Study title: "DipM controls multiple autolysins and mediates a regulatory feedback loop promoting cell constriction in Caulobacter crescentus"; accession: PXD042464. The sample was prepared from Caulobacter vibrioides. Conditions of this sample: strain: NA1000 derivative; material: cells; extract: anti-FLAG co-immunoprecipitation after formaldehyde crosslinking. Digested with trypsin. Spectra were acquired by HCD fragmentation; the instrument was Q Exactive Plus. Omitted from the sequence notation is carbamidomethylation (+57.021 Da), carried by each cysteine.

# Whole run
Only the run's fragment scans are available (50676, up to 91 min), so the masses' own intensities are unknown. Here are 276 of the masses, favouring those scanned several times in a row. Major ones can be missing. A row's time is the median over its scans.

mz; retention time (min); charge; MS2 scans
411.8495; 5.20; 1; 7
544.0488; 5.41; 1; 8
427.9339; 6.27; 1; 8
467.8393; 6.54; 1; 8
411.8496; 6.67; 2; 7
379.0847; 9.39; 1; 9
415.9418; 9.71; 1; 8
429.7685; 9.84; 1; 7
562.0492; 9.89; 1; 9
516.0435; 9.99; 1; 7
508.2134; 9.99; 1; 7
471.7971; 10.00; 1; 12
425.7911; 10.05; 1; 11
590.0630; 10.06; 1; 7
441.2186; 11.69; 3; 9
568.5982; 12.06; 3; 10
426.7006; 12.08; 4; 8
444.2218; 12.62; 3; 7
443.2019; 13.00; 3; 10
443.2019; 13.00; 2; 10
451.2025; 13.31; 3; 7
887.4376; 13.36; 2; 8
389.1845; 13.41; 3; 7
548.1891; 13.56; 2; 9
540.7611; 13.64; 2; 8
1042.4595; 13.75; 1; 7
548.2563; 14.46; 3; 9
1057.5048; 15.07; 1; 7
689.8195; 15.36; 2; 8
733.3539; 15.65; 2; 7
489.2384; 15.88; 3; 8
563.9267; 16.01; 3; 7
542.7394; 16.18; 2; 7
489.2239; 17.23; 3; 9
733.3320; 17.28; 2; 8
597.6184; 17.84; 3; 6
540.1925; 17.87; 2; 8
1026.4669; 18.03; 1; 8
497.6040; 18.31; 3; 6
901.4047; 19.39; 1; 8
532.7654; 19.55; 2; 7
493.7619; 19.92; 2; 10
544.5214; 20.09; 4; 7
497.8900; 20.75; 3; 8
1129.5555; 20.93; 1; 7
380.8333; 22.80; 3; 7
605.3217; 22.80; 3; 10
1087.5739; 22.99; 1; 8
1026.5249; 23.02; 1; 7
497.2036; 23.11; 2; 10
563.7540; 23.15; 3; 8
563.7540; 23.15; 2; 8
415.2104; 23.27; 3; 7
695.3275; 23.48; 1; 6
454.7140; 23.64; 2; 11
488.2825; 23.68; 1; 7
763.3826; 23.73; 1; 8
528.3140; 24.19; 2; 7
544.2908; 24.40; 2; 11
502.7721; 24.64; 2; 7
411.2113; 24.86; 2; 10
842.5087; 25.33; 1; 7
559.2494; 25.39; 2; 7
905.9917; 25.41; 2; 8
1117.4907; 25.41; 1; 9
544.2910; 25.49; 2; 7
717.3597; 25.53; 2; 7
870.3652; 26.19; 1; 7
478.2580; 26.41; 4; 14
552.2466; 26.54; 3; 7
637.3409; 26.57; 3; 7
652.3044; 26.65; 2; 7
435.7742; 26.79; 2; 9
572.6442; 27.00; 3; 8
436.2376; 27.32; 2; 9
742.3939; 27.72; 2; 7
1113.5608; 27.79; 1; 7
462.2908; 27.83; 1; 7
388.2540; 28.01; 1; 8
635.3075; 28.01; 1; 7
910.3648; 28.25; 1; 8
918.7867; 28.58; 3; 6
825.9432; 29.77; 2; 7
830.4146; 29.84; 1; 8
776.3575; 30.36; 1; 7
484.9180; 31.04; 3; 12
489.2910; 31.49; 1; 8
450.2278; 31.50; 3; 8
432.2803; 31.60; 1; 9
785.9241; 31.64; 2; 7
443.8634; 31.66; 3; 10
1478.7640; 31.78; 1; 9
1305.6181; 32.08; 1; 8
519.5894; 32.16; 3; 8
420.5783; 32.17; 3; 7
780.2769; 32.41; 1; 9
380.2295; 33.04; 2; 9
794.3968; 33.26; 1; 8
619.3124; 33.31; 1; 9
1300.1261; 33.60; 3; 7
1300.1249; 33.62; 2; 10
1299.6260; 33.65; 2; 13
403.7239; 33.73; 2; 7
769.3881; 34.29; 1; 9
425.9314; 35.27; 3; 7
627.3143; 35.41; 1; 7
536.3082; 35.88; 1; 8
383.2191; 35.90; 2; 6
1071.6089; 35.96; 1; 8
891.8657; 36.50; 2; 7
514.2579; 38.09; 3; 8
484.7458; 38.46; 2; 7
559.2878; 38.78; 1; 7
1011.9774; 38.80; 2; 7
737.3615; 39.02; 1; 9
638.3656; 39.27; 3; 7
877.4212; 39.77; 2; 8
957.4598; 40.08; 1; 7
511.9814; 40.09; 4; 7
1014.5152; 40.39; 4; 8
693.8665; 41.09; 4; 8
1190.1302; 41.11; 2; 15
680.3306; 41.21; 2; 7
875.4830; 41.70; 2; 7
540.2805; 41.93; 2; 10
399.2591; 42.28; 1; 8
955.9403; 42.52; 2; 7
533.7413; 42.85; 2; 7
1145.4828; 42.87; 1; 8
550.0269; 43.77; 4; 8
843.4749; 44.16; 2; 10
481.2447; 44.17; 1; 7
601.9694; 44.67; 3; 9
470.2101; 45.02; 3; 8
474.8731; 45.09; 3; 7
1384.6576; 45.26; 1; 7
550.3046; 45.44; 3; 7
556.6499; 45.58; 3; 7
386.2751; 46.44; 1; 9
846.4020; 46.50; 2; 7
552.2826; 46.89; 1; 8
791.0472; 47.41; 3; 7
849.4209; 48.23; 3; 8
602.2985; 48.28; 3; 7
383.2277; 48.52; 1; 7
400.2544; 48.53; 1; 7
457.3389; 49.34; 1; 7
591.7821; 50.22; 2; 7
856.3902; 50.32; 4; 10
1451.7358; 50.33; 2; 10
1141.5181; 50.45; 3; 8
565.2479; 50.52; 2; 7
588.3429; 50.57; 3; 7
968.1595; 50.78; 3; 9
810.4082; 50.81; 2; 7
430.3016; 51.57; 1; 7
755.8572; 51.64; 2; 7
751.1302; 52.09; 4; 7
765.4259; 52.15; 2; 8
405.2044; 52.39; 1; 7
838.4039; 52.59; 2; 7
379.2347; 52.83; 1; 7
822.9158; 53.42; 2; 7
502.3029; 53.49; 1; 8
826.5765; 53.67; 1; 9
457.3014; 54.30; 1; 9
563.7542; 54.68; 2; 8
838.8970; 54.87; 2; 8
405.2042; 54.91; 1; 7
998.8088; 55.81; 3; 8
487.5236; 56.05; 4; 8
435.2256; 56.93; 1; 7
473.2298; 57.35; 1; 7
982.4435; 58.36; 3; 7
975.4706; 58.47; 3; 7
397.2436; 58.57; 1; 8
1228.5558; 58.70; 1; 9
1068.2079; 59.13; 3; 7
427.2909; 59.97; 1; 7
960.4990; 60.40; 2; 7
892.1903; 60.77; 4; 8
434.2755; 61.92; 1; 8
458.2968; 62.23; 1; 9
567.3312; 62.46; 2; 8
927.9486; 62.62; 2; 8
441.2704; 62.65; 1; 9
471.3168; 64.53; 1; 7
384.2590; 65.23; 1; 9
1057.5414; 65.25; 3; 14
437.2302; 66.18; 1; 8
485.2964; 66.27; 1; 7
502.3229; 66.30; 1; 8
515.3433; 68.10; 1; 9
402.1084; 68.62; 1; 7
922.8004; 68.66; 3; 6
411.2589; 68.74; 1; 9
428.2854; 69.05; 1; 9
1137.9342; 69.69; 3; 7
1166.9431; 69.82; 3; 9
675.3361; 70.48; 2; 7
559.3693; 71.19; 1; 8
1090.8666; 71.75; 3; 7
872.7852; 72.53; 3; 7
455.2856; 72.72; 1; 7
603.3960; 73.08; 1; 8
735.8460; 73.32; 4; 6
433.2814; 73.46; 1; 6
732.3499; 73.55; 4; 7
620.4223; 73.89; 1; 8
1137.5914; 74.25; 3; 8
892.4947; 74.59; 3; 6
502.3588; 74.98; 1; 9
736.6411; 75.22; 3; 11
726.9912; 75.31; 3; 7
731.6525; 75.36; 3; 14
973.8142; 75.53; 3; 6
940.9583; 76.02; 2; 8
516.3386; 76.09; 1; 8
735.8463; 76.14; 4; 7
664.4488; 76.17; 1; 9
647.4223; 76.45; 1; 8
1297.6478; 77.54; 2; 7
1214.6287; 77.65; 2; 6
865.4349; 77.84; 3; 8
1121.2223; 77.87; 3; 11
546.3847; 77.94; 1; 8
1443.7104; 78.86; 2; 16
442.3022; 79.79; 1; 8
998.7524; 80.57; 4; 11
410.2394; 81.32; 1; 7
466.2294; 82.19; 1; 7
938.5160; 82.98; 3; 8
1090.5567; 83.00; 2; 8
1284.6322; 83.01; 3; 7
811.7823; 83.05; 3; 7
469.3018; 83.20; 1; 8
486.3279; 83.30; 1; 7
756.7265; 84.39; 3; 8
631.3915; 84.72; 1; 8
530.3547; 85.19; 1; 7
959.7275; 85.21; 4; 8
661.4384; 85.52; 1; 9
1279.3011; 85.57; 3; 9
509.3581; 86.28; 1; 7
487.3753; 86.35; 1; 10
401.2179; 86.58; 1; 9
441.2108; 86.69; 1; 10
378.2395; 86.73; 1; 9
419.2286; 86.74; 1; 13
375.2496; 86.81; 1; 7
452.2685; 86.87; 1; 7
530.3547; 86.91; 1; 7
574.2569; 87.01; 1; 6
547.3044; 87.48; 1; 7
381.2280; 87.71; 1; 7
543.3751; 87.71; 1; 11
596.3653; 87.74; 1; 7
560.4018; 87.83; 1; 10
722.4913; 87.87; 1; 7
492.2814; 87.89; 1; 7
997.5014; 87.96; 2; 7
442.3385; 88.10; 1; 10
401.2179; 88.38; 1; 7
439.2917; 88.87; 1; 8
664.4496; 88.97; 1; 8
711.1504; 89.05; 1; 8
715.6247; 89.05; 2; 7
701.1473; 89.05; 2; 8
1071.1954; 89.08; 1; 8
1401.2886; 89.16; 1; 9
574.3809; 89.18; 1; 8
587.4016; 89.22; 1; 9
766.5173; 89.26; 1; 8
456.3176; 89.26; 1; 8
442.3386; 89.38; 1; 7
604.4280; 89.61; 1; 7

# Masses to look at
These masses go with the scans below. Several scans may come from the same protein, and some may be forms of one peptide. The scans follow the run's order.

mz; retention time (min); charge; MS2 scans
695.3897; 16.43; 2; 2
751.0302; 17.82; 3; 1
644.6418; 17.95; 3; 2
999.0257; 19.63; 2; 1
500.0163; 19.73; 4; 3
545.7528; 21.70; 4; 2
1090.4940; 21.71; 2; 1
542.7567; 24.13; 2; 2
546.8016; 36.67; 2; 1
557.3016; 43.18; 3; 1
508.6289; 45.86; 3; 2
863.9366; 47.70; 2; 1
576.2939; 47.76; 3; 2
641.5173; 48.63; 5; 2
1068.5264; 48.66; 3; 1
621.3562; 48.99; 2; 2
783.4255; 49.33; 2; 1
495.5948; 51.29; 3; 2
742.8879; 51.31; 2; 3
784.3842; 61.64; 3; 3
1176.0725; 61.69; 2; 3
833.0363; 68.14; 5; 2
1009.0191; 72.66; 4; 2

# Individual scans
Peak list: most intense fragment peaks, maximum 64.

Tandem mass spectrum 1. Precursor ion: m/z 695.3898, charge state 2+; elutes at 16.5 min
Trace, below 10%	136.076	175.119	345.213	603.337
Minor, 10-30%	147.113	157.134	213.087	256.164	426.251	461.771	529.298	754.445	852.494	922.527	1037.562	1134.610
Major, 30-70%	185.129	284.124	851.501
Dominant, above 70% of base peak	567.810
Best hit: LAAPDAPPKPSPTK [0.99]
From: Lysophospholipase L2 (CCNA_01808, A0A0H3C897)
Ions assigned:
y1	147.11
y3	345.21
y5	529.30
y7	754.45
y8	851.50
y8++	426.25
y9	922.53
y9++	461.77
y10	1037.56
y11	1134.61
y11++	567.81
y12++	603.34
b2	185.13
b3	256.16
a2	157.13
int PD	213.09
int APD	284.12

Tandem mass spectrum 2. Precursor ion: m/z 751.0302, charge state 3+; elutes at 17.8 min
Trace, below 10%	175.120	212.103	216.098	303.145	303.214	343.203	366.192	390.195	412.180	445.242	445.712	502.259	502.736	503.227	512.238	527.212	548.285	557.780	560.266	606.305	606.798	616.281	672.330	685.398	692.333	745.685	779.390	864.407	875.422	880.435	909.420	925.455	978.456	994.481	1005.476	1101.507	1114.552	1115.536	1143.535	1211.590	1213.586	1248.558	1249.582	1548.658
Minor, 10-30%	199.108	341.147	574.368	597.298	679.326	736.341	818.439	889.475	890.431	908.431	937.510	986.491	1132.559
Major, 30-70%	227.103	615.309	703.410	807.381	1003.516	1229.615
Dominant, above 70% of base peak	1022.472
Best hit: YREVMGATNPENADEGTIRK [0.99]
From: Nucleoside diphosphate kinase (ndk, B8GW43)
Ions assigned:
y2	303.21
y5	574.37
y6	703.41
y7	818.44
y8	889.48
y8++	445.24
y9	1003.52
y9++	502.26
y10	1132.56
y11	1229.62
y11++	615.31
y12++	672.33
b4	548.29
b5	679.33
b6	736.34
b7	807.38
b8	908.43
b9	1022.47
b10++	560.27
b11	1248.56
b14	1548.66
y6-H2O	685.40
y6-H2O++	343.20
y9-NH3	986.49
y10-H2O	1114.55
y10-NH3	1115.54
y10-H2O++	557.78
y11-H2O	1211.59
y11-H2O++	606.31
y11-NH3++	606.80
b2-NH3	303.15
b8-H2O++	445.71
b9-H2O++	502.74
b9-NH3++	503.23
b10-H2O	1101.51
b11-NH3++	616.28
a7	779.39
a8	880.44
a9	994.48
int PE-CO	199.11
int NP	212.10
int TN	216.10
int PE	227.10
int NPE	341.15
int PENA	412.18
int PENAD	527.21

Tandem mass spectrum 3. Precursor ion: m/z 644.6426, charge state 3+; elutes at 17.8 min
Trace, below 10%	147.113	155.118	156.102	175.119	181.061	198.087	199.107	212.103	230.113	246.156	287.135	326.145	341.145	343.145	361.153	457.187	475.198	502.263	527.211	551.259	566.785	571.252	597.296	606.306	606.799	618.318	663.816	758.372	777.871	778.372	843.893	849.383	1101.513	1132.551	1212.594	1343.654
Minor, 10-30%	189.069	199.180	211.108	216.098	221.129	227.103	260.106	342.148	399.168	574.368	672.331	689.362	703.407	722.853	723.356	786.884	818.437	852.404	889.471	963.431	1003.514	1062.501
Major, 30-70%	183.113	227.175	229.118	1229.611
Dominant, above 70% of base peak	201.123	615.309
Relative to scan 2, the neutral mass is about 319.16 Da lighter. Shared peaks include scan 2's y7, y8, y9, y9++, y10, y11, y11++ and y12++. Moved by the same mass: scan 2's b4 to 229.12 (b2 here).
Best hit: EVMGATNPENADEGTIRK [0.99]
From: Nucleoside diphosphate kinase (ndk, B8GW43)
Ions assigned:
y1	147.11
y5	574.37
y6	703.41
y7	818.44
y8	889.47
y9	1003.51
y9++	502.26
y10	1132.55
y10++	566.79
y11	1229.61
y11++	615.31
y12	1343.65
y12++	672.33
y13++	722.85
y14++	758.37
y15++	786.88
y16++	852.40
b2	229.12
y11-NH3	1212.59
y11-H2O++	606.31
y11-NH3++	606.80
y12-NH3++	663.82
y15-NH3++	778.37
y16-NH3++	843.89
b2-H2O	211.11
b3-H2O	342.15
b4-H2O	399.17
b6-H2O	571.25
a2	201.12
int MG	189.07
int TN-H2O	198.09
int PE-CO	199.11
int NP	212.10
int TN	216.10
int PE	227.10
int GAT	230.11
int MGA	260.11
int ATN	287.14
int NPE	341.15
int MGAT	361.15
int PENAD	527.21
y13++ isotope	723.36
Probable co-eluting peptide: ILVNCAGTGNAAK/2 at m/z 644.84, with b2 227.18, y7 618.32, y8 689.36, y9 849.38, y10 963.43, y11 1062.50

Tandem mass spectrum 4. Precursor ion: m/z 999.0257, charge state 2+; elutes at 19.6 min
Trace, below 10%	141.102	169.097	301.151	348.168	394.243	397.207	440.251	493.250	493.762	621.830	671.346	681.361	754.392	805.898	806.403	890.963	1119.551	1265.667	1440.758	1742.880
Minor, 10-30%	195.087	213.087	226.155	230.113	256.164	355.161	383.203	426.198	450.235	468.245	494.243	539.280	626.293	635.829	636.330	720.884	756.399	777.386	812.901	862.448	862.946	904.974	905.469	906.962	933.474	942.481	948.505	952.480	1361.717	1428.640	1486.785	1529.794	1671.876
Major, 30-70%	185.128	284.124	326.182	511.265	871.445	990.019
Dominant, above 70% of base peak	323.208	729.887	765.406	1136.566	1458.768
Relative to scan 1, the neutral mass is about 607.27 Da heavier. Shared peaks include that scan's b2 and b3. Shifted by that mass: scan 1's y1 to 754.39 (y7 here), y3 to 952.48 (y9 here), y5 to 1136.57 (y11 here), y7 to 1361.72 (y13 here), y8 to 1458.77 (y14 here).
Best hit: LAAPDAPPKPSPTKDQGHGL [0.99]
From: Lysophospholipase L2 (CCNA_01808, A0A0H3C897)
Ions assigned:
y3	326.18
y4	383.20
y5	511.27
y6	626.29
y7	754.39
y9	952.48
y11	1136.57
y13	1361.72
y13++	681.36
y14	1458.77
y14++	729.89
y15	1529.79
y15++	765.41
y17++	871.45
y18++	906.96
y19++	942.48
b2	185.13
b3	256.16
b5	468.25
b6	539.28
b7	636.33
b15	1486.79
b17	1671.88
b18++	904.97
b19++	933.47
y11-NH3	1119.55
y14-H2O	1440.76
y14-H2O++	720.88
y15-H2O++	756.40
y17-H2O++	862.45
b5-H2O	450.24
a5	440.25
parent-H2O++	990.02
int AP-CO	141.10
int AP	169.10
int GH	195.09
int PD	213.09
int PK	226.16
int APD	284.12
int PPK	323.21
int AAPD	355.16
int APPK	394.24
y17-H2O++ isotope	862.95
b18++ isotope	905.47

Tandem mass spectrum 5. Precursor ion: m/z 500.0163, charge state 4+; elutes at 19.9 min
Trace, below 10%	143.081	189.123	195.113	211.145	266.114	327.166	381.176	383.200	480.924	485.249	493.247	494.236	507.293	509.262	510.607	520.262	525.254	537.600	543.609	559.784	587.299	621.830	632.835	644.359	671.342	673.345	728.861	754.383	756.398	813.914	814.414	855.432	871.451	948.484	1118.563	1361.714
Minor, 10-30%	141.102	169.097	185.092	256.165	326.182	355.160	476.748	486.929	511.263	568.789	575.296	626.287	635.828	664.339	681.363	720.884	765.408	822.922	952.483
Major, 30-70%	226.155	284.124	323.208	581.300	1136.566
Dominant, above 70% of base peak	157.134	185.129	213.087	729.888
The same neutral mass as scan 4, in a different charge state and at about the same time. Shared peaks include scan 4's y7, y9, y11, y13, y13++, y14++, y15++ and y17++.
Best hit: LAAPDAPPKPSPTKDQGHGL [0.99]
From: Lysophospholipase L2 (CCNA_01808, A0A0H3C897)
Ions assigned:
y2	189.12
y3	326.18
y4	383.20
y5	511.26
y6	626.29
y7	754.38
y8	855.43
y9	952.48
y9++	476.75
y10++	520.26
y11	1136.57
y11++	568.79
y12++	632.84
y13	1361.71
y13++	681.36
y14++	729.89
y14+++	486.93
y15++	765.41
y15+++	510.61
y16++	822.92
y17++	871.45
y17+++	581.30
b2	185.13
b3	256.17
y5-NH3	494.24
y11-H2O	1118.56
y11-H2O++	559.78
y14-H2O++	720.88
y15-H2O++	756.40
y16-H2O++	813.91
y16-NH3++	814.41
a2	157.13
int AP-CO	141.10
int AA	143.08
int AP	169.10
int PS	185.09
int PP	195.11
int PD	213.09
int PK	226.16
int APD	284.12
int PPK	323.21
int AAPD	355.16
int PDAP	381.18
int PPKPS	507.29

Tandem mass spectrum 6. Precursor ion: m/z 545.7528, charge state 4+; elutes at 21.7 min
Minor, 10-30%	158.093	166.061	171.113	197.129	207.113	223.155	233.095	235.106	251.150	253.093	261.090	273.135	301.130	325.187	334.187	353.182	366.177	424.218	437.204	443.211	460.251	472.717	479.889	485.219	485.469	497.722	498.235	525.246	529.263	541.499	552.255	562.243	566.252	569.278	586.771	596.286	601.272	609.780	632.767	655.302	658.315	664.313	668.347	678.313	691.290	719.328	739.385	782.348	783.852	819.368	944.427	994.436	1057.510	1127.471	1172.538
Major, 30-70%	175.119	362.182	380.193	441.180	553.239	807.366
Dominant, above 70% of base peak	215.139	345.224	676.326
Best hit: EIHYAEGAHDLHMESDAVR [0.99]
From: Lysophospholipase L2 (CCNA_01808, A0A0H3C897)
Ions assigned:
y1	175.12
y3	345.22
y4	460.25
y6	676.33
y7	807.37
y8	944.43
y8++	472.72
y9	1057.51
y9++	529.26
y10	1172.54
y10++	586.77
y11++	655.30
y11+++	437.20
y13++	719.33
y13+++	479.89
y14++	783.85
y15++	819.37
y17++++	485.22
b3	380.19
b10++	562.24
y1-NH3	158.09
y6-H2O	658.32
b3-H2O	362.18
b4-H2O	525.25
b5-H2O	596.29
b7-H2O	782.35
b10-H2O++	553.24
b11-H2O++	609.78
b12-H2O++	678.31
b18-H2O++	994.44
a2	215.14
parent-NH3++++	541.50
int AV	171.11
int YA-CO	207.11
int IH-CO	223.16
int ME-CO	233.10
int YA	235.11
int IH	251.15
int HD	253.09
int ME	261.09
int HY-CO	273.14
int HY	301.13
int HDL	366.18
y17++++ isotope	485.47

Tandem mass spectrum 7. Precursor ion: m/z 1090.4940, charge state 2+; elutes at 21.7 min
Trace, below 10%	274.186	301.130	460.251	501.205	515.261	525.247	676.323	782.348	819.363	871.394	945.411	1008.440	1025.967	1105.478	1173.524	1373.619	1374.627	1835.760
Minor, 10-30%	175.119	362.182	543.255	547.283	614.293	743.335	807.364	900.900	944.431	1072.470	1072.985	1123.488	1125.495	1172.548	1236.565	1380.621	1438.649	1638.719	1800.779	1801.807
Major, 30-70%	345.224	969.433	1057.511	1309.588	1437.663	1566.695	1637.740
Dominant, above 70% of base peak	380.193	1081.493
Same neutral mass as scan 6, in a different charge state and at about the same time. Shared peaks include scan 6's y3, y4, y6, y7, y8, y9, y10 and y15++.
Best hit: EIHYAEGAHDLHMESDAVR [0.99]
From: Lysophospholipase L2 (CCNA_01808, A0A0H3C897)
Ions assigned:
y1	175.12
y2	274.19
y3	345.22
y4	460.25
y5	547.28
y6	676.32
y7	807.36
y8	944.43
y9	1057.51
y10	1172.55
y11	1309.59
y12	1380.62
y13	1437.66
y14	1566.70
y15	1637.74
y15++	819.36
y16	1800.78
y16++	900.90
y17++	969.43
y18++	1025.97
b3	380.19
b4	543.26
b5	614.29
b6	743.34
b8	871.39
b9	1008.44
b10	1123.49
b11	1236.57
b12	1373.62
b16	1835.76
b3-H2O	362.18
b4-H2O	525.25
b7-H2O	782.35
b10-H2O	1105.48
a4	515.26
parent-H2O++	1081.49
int HY	301.13
b12 isotope	1374.63

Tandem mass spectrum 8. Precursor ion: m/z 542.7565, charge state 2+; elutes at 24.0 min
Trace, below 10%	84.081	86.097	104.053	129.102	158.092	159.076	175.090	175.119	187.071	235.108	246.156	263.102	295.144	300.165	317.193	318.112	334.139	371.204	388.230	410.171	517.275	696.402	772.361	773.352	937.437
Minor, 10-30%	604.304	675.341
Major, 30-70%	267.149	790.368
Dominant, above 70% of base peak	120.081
Best hit: FFDASEAAAR [0.99]
From: Lysophospholipase L2 (CCNA_01808, A0A0H3C897)
Ions assigned:
y1	175.12
y2	246.16
y3	317.19
y4	388.23
y5	517.28
y6	604.30
y7	675.34
y8	790.37
y9	937.44
b2	295.14
b3	410.17
y1-NH3	158.09
y3-NH3	300.17
y4-NH3	371.20
y8-H2O	772.36
a2	267.15
int AS	159.08
int DA	187.07
int FD-CO	235.11
int FD	263.10
int FDA	334.14
imm. F	120.08

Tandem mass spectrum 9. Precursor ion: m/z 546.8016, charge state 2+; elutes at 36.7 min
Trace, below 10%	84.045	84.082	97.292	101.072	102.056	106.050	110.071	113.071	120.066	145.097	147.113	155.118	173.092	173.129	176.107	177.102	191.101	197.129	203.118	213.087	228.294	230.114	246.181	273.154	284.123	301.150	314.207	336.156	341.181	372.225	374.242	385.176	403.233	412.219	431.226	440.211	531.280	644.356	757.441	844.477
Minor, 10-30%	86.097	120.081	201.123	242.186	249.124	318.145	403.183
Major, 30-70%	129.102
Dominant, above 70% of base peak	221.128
Best hit: TFSIIKPDAT [0.99]
From: Nucleoside diphosphate kinase (ndk, B8GW43)
Ions assigned:
y1	120.07
y2	191.10
y4	403.18
y5	531.28
y6	644.36
y7	757.44
y8	844.48
b2	249.12
b3	336.16
y1-H2O	102.06
y2-H2O	173.09
y4-H2O	385.18
b3-H2O	318.15
b4-H2O	431.23
a2	221.13
int SI-CO	173.13
int SI	201.12
int PD	213.09
int IK	242.19
int PDA	284.12
int SII	314.21
int KPD	341.18
int KPDA	412.22
imm. K-NH3	84.08
imm. L/I	86.10
imm. F	120.08

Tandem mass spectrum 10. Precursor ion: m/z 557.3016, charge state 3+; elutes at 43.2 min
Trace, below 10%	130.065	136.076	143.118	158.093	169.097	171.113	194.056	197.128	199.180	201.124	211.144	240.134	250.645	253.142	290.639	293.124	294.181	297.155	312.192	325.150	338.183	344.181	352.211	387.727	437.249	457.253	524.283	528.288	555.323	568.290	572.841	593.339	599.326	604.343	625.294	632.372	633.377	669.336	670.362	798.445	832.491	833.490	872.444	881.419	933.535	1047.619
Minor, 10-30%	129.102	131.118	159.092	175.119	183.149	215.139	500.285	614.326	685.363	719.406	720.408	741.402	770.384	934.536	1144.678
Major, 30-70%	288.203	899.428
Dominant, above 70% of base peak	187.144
Best hit: GKVQAAWMLANPDLR [0.99]
From: Lysophospholipase L2 (CCNA_01808, A0A0H3C897)
Ions assigned:
y1	175.12
y2	288.20
y4	500.29
y4++	250.65
y5	614.33
y6	685.36
y7	798.45
b6	555.32
b7	741.40
b8	872.44
y1-NH3	158.09
b2-NH3	169.10
imm. W	159.09
Probable co-eluting peptide: TLETTMVYR/2 at m/z 557.28, with b2 215.14, y2 338.18, b3 344.18, y3 437.25, y4 568.29, y5 669.34, y6 770.38, y7 899.43

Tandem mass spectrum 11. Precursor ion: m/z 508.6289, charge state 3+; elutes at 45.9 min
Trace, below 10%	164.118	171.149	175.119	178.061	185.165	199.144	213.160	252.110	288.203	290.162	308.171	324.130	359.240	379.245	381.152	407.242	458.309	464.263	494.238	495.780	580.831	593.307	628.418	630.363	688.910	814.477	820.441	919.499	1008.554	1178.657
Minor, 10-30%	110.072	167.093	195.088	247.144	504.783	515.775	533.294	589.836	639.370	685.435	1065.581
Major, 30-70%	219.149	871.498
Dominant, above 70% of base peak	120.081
Best hit: FVVLGHGEGGLVALR [0.99]
From: Lysophospholipase L2 (CCNA_01808, A0A0H3C897)
Ions assigned:
y1	175.12
y2	288.20
y3	359.24
y4	458.31
y6	628.42
y7	685.44
y8	814.48
y9	871.50
y10	1008.55
y10++	504.78
y11	1065.58
y11++	533.29
y12	1178.66
y12++	589.84
y13++	639.37
y14++	688.91
b2	247.14
y10-H2O++	495.78
y12-H2O++	580.83
y13-H2O++	630.36
a2	219.15
int GH-CO	167.09
int VV-CO	171.15
int VL-CO	185.17
int GH	195.09
int VV	199.14
int VL	213.16
int GHG	252.11
int LGH	308.17
int HGE	324.13
int GHGE	381.15
int VLGH	407.24
imm. H	110.07
imm. F	120.08

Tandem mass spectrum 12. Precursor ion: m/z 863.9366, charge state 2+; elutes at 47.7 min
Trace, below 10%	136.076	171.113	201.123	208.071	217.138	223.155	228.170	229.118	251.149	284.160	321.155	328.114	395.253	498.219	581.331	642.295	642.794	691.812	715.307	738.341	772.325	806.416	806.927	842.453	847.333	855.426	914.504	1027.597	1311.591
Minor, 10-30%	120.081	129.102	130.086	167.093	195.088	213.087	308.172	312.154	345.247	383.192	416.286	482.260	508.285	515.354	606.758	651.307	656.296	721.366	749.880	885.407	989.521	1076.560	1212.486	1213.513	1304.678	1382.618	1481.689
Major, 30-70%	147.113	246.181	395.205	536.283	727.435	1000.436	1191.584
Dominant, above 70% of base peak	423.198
Best hit: DLGHIDSFDPDVAVVK [0.99]
From: Lysophospholipase L2 (CCNA_01808, A0A0H3C897)
Ions assigned:
y1	147.11
y2	246.18
y3	345.25
y4	416.29
y5	515.35
y7	727.44
y8	842.45
y9	989.52
y10	1076.56
y11	1191.58
y12	1304.68
y13++	721.37
y14++	749.88
y15++	806.42
b2	229.12
b4	423.20
b5	536.28
b6	651.31
b7	738.34
b8	885.41
b9	1000.44
b11++	606.76
b12	1311.59
b12++	656.30
b13	1382.62
b13++	691.81
b14	1481.69
y1-H2O	129.10
y1-NH3	130.09
y2-H2O	228.17
a2	201.12
a4	395.21
a5	508.29
parent-NH3++	855.43
int GH-CO	167.09
int LG	171.11
int GH	195.09
int DP	213.09
int HI-CO	223.16
int HI	251.15
int LGH	308.17
int PDV	312.15
int DPD	328.11
int PDVA	383.19
int PDVAV	482.26
int PDVAVV	581.33
imm. F	120.08

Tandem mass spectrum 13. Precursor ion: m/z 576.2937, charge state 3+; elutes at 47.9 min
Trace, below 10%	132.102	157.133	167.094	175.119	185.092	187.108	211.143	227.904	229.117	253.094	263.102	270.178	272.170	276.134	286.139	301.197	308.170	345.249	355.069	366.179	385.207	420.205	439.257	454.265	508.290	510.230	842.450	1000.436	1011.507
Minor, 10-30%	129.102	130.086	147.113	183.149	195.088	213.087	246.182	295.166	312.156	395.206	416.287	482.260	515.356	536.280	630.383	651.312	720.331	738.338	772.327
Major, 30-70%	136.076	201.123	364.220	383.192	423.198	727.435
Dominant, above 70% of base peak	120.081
The same neutral mass as scan 12, at another charge and at about the same time. Recurring here: that scan's b9, y1, y2, y3, y4, y5, y7 and y8.
Best hit: DLGHIDSFDPDVAVVK [0.99]
From: Lysophospholipase L2 (CCNA_01808, A0A0H3C897)
Ions assigned:
y1	147.11
y2	246.18
y3	345.25
y4	416.29
y5	515.36
y6	630.38
y7	727.44
y7++	364.22
y8	842.45
b2	229.12
b3	286.14
b4	423.20
b5	536.28
b6	651.31
b7	738.34
b9	1000.44
y1-H2O	129.10
y1-NH3	130.09
b7-H2O	720.33
a2	201.12
a4	395.21
a5	508.29
int GH-CO	167.09
int DP-CO	185.09
int GH	195.09
int DP	213.09
int FD	263.10
int VAV	270.18
int LGH	308.17
int PDV	312.16
int HID	366.18
int PDVA	383.19
int DVAV	385.21
int PDVAV	482.26
imm. F	120.08

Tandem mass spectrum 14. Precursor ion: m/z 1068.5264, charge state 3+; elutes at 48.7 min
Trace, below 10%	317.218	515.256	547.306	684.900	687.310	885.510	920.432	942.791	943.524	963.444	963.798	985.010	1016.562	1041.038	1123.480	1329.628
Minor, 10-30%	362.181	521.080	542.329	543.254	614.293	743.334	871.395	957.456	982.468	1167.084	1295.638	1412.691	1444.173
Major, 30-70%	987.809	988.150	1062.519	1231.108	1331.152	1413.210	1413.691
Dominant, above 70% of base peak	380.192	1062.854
Against scan 6, the neutral mass is about 1023.58 Da heavier. Shared peaks include scan 6's b3. Moved by the same mass, divided by the ion's charge: scan 6's y9++ to 1041.04 (y18++ here), y11++ to 1167.08 (y20++ here), y13++ to 1231.11 (y22++ here), y14++ to 1295.64 (y23++ here), y15++ to 1331.15 (y24++ here).
Best hit: EIHYAEGAHDLHMESDAVRVPWLTEVAK [0.90]
From: Lysophospholipase L2 (CCNA_01808, A0A0H3C897)
Ions assigned:
y3	317.22
y5	547.31
y8	943.52
y12++	684.90
y18++	1041.04
y20++	1167.08
y22++	1231.11
y23++	1295.64
y24++	1331.15
y25++	1412.69
y26+++	987.81
b3	380.19
b4	543.25
b5	614.29
b6	743.33
b8	871.40
b10	1123.48
b12++	687.31
b25++	1444.17
b3-H2O	362.18
a4	515.26
parent-H2O+++	1062.52
parent-NH3+++	1062.85
y26+++ isotope	988.15

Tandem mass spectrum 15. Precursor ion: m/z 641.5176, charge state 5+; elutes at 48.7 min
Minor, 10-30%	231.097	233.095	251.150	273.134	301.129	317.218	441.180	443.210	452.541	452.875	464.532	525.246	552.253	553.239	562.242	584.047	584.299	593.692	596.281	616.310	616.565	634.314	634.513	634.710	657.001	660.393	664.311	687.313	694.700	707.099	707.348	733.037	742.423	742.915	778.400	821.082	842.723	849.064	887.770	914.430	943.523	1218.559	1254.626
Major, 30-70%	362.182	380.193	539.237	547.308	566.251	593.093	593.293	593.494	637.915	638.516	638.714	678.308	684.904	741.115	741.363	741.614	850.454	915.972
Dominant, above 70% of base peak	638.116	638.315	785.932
Same neutral mass as scan 14, in a different charge state and at about the same time. The peaks in common include scan 14's b3, b12++, y3, y5, y8 and y12++.
Best hit: EIHYAEGAHDLHMESDAVRVPWLTEVAK [0.99]
From: Lysophospholipase L2 (CCNA_01808, A0A0H3C897)
Ions assigned:
y3	317.22
y5	547.31
y6	660.39
y8	943.52
y12++	684.90
y13++	742.42
y14++	785.93
y15++	850.45
y16++	915.97
y20+++	778.40
y22+++	821.08
y24+++	887.77
y26^5	593.09
b3	380.19
b10++	562.24
b12++	687.31
b3-H2O	362.18
b4-H2O	525.25
b5-H2O	596.28
b10-H2O++	553.24
b11-H2O	1218.56
b12-H2O++	678.31
parent-H2O^5	637.92
parent-NH3^5	638.12
int TE	231.10
int IH	251.15
int HY-CO	273.13
int HY	301.13
y26^5 isotope	593.29
y26^5 2nd isotope	593.49
y26^5 3rd isotope	593.69
parent-NH3^5 isotope	638.32
parent-NH3^5 2nd isotope	638.52
parent-NH3^5 3rd isotope	638.71

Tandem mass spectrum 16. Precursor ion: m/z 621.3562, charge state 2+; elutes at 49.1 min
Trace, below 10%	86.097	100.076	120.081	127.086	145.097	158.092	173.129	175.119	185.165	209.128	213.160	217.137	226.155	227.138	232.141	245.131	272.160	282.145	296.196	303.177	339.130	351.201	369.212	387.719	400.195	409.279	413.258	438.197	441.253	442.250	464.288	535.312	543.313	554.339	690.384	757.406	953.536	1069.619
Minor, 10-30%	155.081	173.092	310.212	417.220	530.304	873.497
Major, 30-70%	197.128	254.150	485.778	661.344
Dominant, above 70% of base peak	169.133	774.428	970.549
Best hit: ATVPVLMLNAGR [0.99]
From: Lysophospholipase L2 (CCNA_01808, A0A0H3C897)
Ions assigned:
y1	175.12
y2	232.14
y3	303.18
y4	417.22
y5	530.30
y6	661.34
y7	774.43
y7++	387.72
y8	873.50
y9	970.55
y9++	485.78
y10	1069.62
y10++	535.31
b2	173.09
b3	272.16
b4	369.21
y1-NH3	158.09
y4-NH3	400.20
y7-NH3	757.41
b2-H2O	155.08
b3-H2O	254.15
b4-H2O	351.20
a2	145.10
int VP-CO	169.13
int VL-CO	185.17
int VP	197.13
int VL	213.16
int LM-CO	217.14
int LM	245.13
int VPV	296.20
int PVL	310.21
int VPVL	409.28
int PVLM	441.25
int PVLML	554.34
imm. L/I	86.10

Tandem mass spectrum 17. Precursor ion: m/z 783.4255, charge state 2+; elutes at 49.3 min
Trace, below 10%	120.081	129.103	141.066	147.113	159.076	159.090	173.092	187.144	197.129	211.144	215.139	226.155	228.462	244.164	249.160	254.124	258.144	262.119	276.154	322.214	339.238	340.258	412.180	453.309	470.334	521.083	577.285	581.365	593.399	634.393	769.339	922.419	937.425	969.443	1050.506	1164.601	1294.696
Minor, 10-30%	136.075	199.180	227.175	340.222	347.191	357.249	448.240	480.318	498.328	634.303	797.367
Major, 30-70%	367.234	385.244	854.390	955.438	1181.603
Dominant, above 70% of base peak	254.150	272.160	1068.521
Best hit: GTILILTGYGETAEK [0.99]
From: Lysophospholipase L2 (CCNA_01808, A0A0H3C897)
Ions assigned:
y1	147.11
y2	276.15
y3	347.19
y4	448.24
y5	577.29
y6	634.30
y7	797.37
y8	854.39
y9	955.44
y10	1068.52
y11	1181.60
y12	1294.70
b2	159.08
b3	272.16
b4	385.24
b5	498.33
y1-H2O	129.10
y2-H2O	258.14
y9-H2O	937.43
y10-H2O	1050.51
b2-H2O	141.07
b3-H2O	254.15
b4-H2O	367.23
b5-H2O	480.32
b6-H2O	593.40
a3	244.16
a4	357.25
a5	470.33
int TA	173.09
int TI-CO	187.14
int TI-H2O	197.13
int IL-CO	199.18
int TI	215.14
int IL	227.18
int ILI	340.26
imm. Y	136.08

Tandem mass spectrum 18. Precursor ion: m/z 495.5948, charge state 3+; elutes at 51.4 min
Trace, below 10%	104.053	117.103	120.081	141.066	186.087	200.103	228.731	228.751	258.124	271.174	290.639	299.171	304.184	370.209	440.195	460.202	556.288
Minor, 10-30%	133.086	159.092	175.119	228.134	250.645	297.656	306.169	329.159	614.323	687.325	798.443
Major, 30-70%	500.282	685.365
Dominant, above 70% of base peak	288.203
Relative to scan 10, the neutral mass is about 185.12 Da lighter. Recurring here: scan 10's y1, y2, y4, y4++, y5, y6 and y7. Shifted by that mass: scan 10's b6 to 370.21 (b4 here), b7 to 556.29 (b5 here), b8 to 687.33 (b6 here).
Best hit: VQAAWMLANPDLR [0.99]
From: Lysophospholipase L2 (CCNA_01808, A0A0H3C897)
Ions assigned:
y1	175.12
y2	288.20
y4	500.28
y4++	250.65
y5	614.32
y6	685.37
y7	798.44
b2	228.13
b3	299.17
b4	370.21
b5	556.29
b6	687.33
a3	271.17
int AN	186.09
int QA	200.10
int AW	258.12
int AAW	329.16
int AAWM	460.20
imm. M	104.05
imm. W	159.09

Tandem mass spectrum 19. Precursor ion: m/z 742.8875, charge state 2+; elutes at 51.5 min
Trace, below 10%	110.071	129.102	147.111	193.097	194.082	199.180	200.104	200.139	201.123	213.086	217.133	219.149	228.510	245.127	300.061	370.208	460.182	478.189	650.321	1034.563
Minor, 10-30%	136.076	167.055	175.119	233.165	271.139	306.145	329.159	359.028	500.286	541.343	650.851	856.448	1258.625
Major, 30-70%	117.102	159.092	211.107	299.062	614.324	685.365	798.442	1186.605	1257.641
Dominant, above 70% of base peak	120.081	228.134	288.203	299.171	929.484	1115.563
The same neutral mass as scan 18, in a different charge state and at about the same time. Shared peaks include that scan's b3, b4, y1, y2, y4, y5, y6 and y7.
Best hit: VQAAWMLANPDLR [0.99]
From: Lysophospholipase L2 (CCNA_01808, A0A0H3C897)
Ions assigned:
y1	175.12
y2	288.20
y4	500.29
y5	614.32
y6	685.37
y7	798.44
y8	929.48
y9	1115.56
y10	1186.61
y11	1257.64
b2	228.13
b3	299.17
b4	370.21
b2-NH3	211.11
a2	200.14
int QA	200.10
int PD	213.09
int QAA	271.14
int AAW	329.16
imm. W	159.09

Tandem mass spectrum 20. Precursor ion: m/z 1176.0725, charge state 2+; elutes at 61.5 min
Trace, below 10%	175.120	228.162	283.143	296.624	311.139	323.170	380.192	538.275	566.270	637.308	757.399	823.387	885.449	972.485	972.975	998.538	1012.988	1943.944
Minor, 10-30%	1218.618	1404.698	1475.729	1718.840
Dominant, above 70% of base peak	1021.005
Best hit: FYPPQGWAWGYIQSGGGPVQR [0.99]
From: Lysophospholipase L2 (CCNA_01808, A0A0H3C897)
Ions assigned:
y1	175.12
y8	757.40
y9	885.45
y10	998.54
y12	1218.62
y13	1404.70
y14	1475.73
y16	1718.84
y18	1943.94
y18++	972.49
y19++	1021.01
b2	311.14
a2	283.14
a3	380.19
int PPQ	323.17
int PPQGW	566.27
int PPQGWA	637.31

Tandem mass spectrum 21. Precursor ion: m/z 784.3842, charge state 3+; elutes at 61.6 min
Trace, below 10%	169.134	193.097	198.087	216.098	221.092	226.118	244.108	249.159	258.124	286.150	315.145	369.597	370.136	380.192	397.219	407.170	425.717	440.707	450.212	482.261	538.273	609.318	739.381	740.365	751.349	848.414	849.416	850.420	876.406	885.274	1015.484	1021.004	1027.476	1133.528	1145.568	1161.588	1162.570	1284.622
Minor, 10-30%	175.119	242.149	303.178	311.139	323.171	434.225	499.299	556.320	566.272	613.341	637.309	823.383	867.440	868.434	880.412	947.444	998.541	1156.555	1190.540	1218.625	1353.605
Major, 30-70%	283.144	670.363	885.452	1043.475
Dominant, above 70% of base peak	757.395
The same neutral mass as scan 20, in a different charge state and at about the same time. Recurring here: that scan's b2, y1, y8, y9, y10, y12 and y19++.
Best hit: FYPPQGWAWGYIQSGGGPVQR [0.99]
From: Lysophospholipase L2 (CCNA_01808, A0A0H3C897)
Ions assigned:
y1	175.12
y2	303.18
y4	499.30
y5	556.32
y6	613.34
y7	670.36
y8	757.40
y9	885.45
y10	998.54
y11	1161.59
y12	1218.63
y19++	1021.00
b2	311.14
b7	876.41
b8	947.44
b9	1133.53
b10	1190.54
b11	1353.61
y2-NH3	286.15
y8-H2O	739.38
y8-NH3	740.37
y9-H2O	867.44
y9-NH3	868.43
y9-H2O++	434.23
a2	283.14
a3	380.19
a7	848.41
int GY-CO	193.10
int QS-H2O	198.09
int QS	216.10
int GY	221.09
int PQ	226.12
int IQ	242.15
int GW	244.11
int WA	258.12
int GWA	315.15
int PPQ	323.17
int WGY	407.17
int PPQGW	566.27
int PPQGWA	637.31
a7 isotope	849.42

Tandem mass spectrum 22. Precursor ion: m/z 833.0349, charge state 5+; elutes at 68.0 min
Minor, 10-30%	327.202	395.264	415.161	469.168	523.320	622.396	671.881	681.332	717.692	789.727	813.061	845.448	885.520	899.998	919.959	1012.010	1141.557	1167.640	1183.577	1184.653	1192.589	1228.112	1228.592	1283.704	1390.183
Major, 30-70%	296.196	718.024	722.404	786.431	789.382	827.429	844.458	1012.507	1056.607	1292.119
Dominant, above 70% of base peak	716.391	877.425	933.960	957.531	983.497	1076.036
Best hit: KFYEVHAERPFYGELVGQMTAEPVVVQVLQGDNAVLK [0.90]
From: Nucleoside diphosphate kinase (ndk, B8GW43)
Ions assigned:
y7	716.39
y8	844.46
y9	957.53
y10	1056.61
y11	1184.65
b14++	877.43
b15++	933.96
b16++	983.50
b17++	1012.01
b18++	1076.04
b18+++	717.69
b19++	1141.56
b22++	1292.12
b24++	1390.18
y8-NH3	827.43
y11-NH3	1167.64
b20-NH3++	1183.58
int PVV	296.20
int VVQ	327.20
int PVVV	395.26
int PVVVQ	523.32
int PVVVQV	622.40
b18+++ isotope	718.02
b17++ isotope	1012.51

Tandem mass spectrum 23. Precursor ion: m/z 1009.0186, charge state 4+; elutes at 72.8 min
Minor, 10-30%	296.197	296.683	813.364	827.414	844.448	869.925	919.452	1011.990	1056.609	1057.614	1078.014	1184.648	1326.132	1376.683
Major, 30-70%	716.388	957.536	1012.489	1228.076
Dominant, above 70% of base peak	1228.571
Compared with scan 22, this peptide measures about 128.09 Da lighter. Shared peaks include scan 22's y7, y8, y9, y10 and y11. Shifted by that mass, divided by the ion's charge: that scan's b14++ to 813.36 (b13++ here), b15++ to 869.93 (b14++ here), b16++ to 919.45 (b15++ here), b18++ to 1011.99 (b17++ here), b22++ to 1228.08 (b21++ here).
Best hit: FYEVHAERPFYGELVGQMTAEPVVVQVLQGDNAVLK [0.90]
From: Nucleoside diphosphate kinase (ndk, B8GW43)
Ions assigned:
y7	716.39
y8	844.45
y9	957.54
y10	1056.61
y11	1184.65
b13++	813.36
b14++	869.93
b15++	919.45
b17++	1011.99
b21++	1228.08
b23++	1326.13
y8-NH3	827.41
int PVV	296.20
y10 isotope	1057.61
b21++ isotope	1228.57

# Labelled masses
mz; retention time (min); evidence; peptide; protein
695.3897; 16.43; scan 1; LAAPDAPPKPSPTK; Lysophospholipase L2 (A0A0H3C897)
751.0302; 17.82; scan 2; YREVMGATNPENADEGTIRK; ndk
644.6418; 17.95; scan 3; EVMGATNPENADEGTIRK; ndk
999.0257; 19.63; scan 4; LAAPDAPPKPSPTKDQGHGL; Lysophospholipase L2 (A0A0H3C897)
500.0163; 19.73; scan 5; LAAPDAPPKPSPTKDQGHGL; Lysophospholipase L2 (A0A0H3C897)
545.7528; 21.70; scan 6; EIHYAEGAHDLHMESDAVR; Lysophospholipase L2 (A0A0H3C897)
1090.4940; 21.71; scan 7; EIHYAEGAHDLHMESDAVR; Lysophospholipase L2 (A0A0H3C897)
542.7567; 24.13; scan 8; FFDASEAAAR; Lysophospholipase L2 (A0A0H3C897)
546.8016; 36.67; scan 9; TFSIIKPDAT; ndk
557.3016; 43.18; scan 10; GKVQAAWMLANPDLR; Lysophospholipase L2 (A0A0H3C897)
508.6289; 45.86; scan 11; FVVLGHGEGGLVALR; Lysophospholipase L2 (A0A0H3C897)
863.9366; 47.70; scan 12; DLGHIDSFDPDVAVVK; Lysophospholipase L2 (A0A0H3C897)
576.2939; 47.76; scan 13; DLGHIDSFDPDVAVVK; Lysophospholipase L2 (A0A0H3C897)
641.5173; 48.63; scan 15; EIHYAEGAHDLHMESDAVRVPWLTEVAK; Lysophospholipase L2 (A0A0H3C897)
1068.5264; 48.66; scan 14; EIHYAEGAHDLHMESDAVRVPWLTEVAK; Lysophospholipase L2 (A0A0H3C897)
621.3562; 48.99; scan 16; ATVPVLMLNAGR; Lysophospholipase L2 (A0A0H3C897)
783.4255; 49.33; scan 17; GTILILTGYGETAEK; Lysophospholipase L2 (A0A0H3C897)
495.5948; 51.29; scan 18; VQAAWMLANPDLR; Lysophospholipase L2 (A0A0H3C897)
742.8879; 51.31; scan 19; VQAAWMLANPDLR; Lysophospholipase L2 (A0A0H3C897)
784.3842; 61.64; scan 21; FYPPQGWAWGYIQSGGGPVQR; Lysophospholipase L2 (A0A0H3C897)
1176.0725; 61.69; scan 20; FYPPQGWAWGYIQSGGGPVQR; Lysophospholipase L2 (A0A0H3C897)
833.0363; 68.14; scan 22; KFYEVHAERPFYGELVGQMTAEPVVVQVLQGDNAVLK; ndk
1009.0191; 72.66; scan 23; FYEVHAERPFYGELVGQMTAEPVVVQVLQGDNAVLK; ndk

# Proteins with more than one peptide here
- Scans 1, 4, 5, 6, 7, 8, 10, 11, 12, 13, 14, 15, 16, 17, 18, 19, 20 and 21: 12 peptides of Lysophospholipase L2 (CCNA_01808, A0A0H3C897). These scans cover residues 43-63, 75-89, 123-138, 153-167, 239-253, 265-274, 279-290 and 311-358 of its 358 residues.
- Scans 2, 3, 9, 22 and 23: 5 peptides of Nucleoside diphosphate kinase (ndk, B8GW43). These scans cover residues 5-14 and 48-104 of its 139 residues.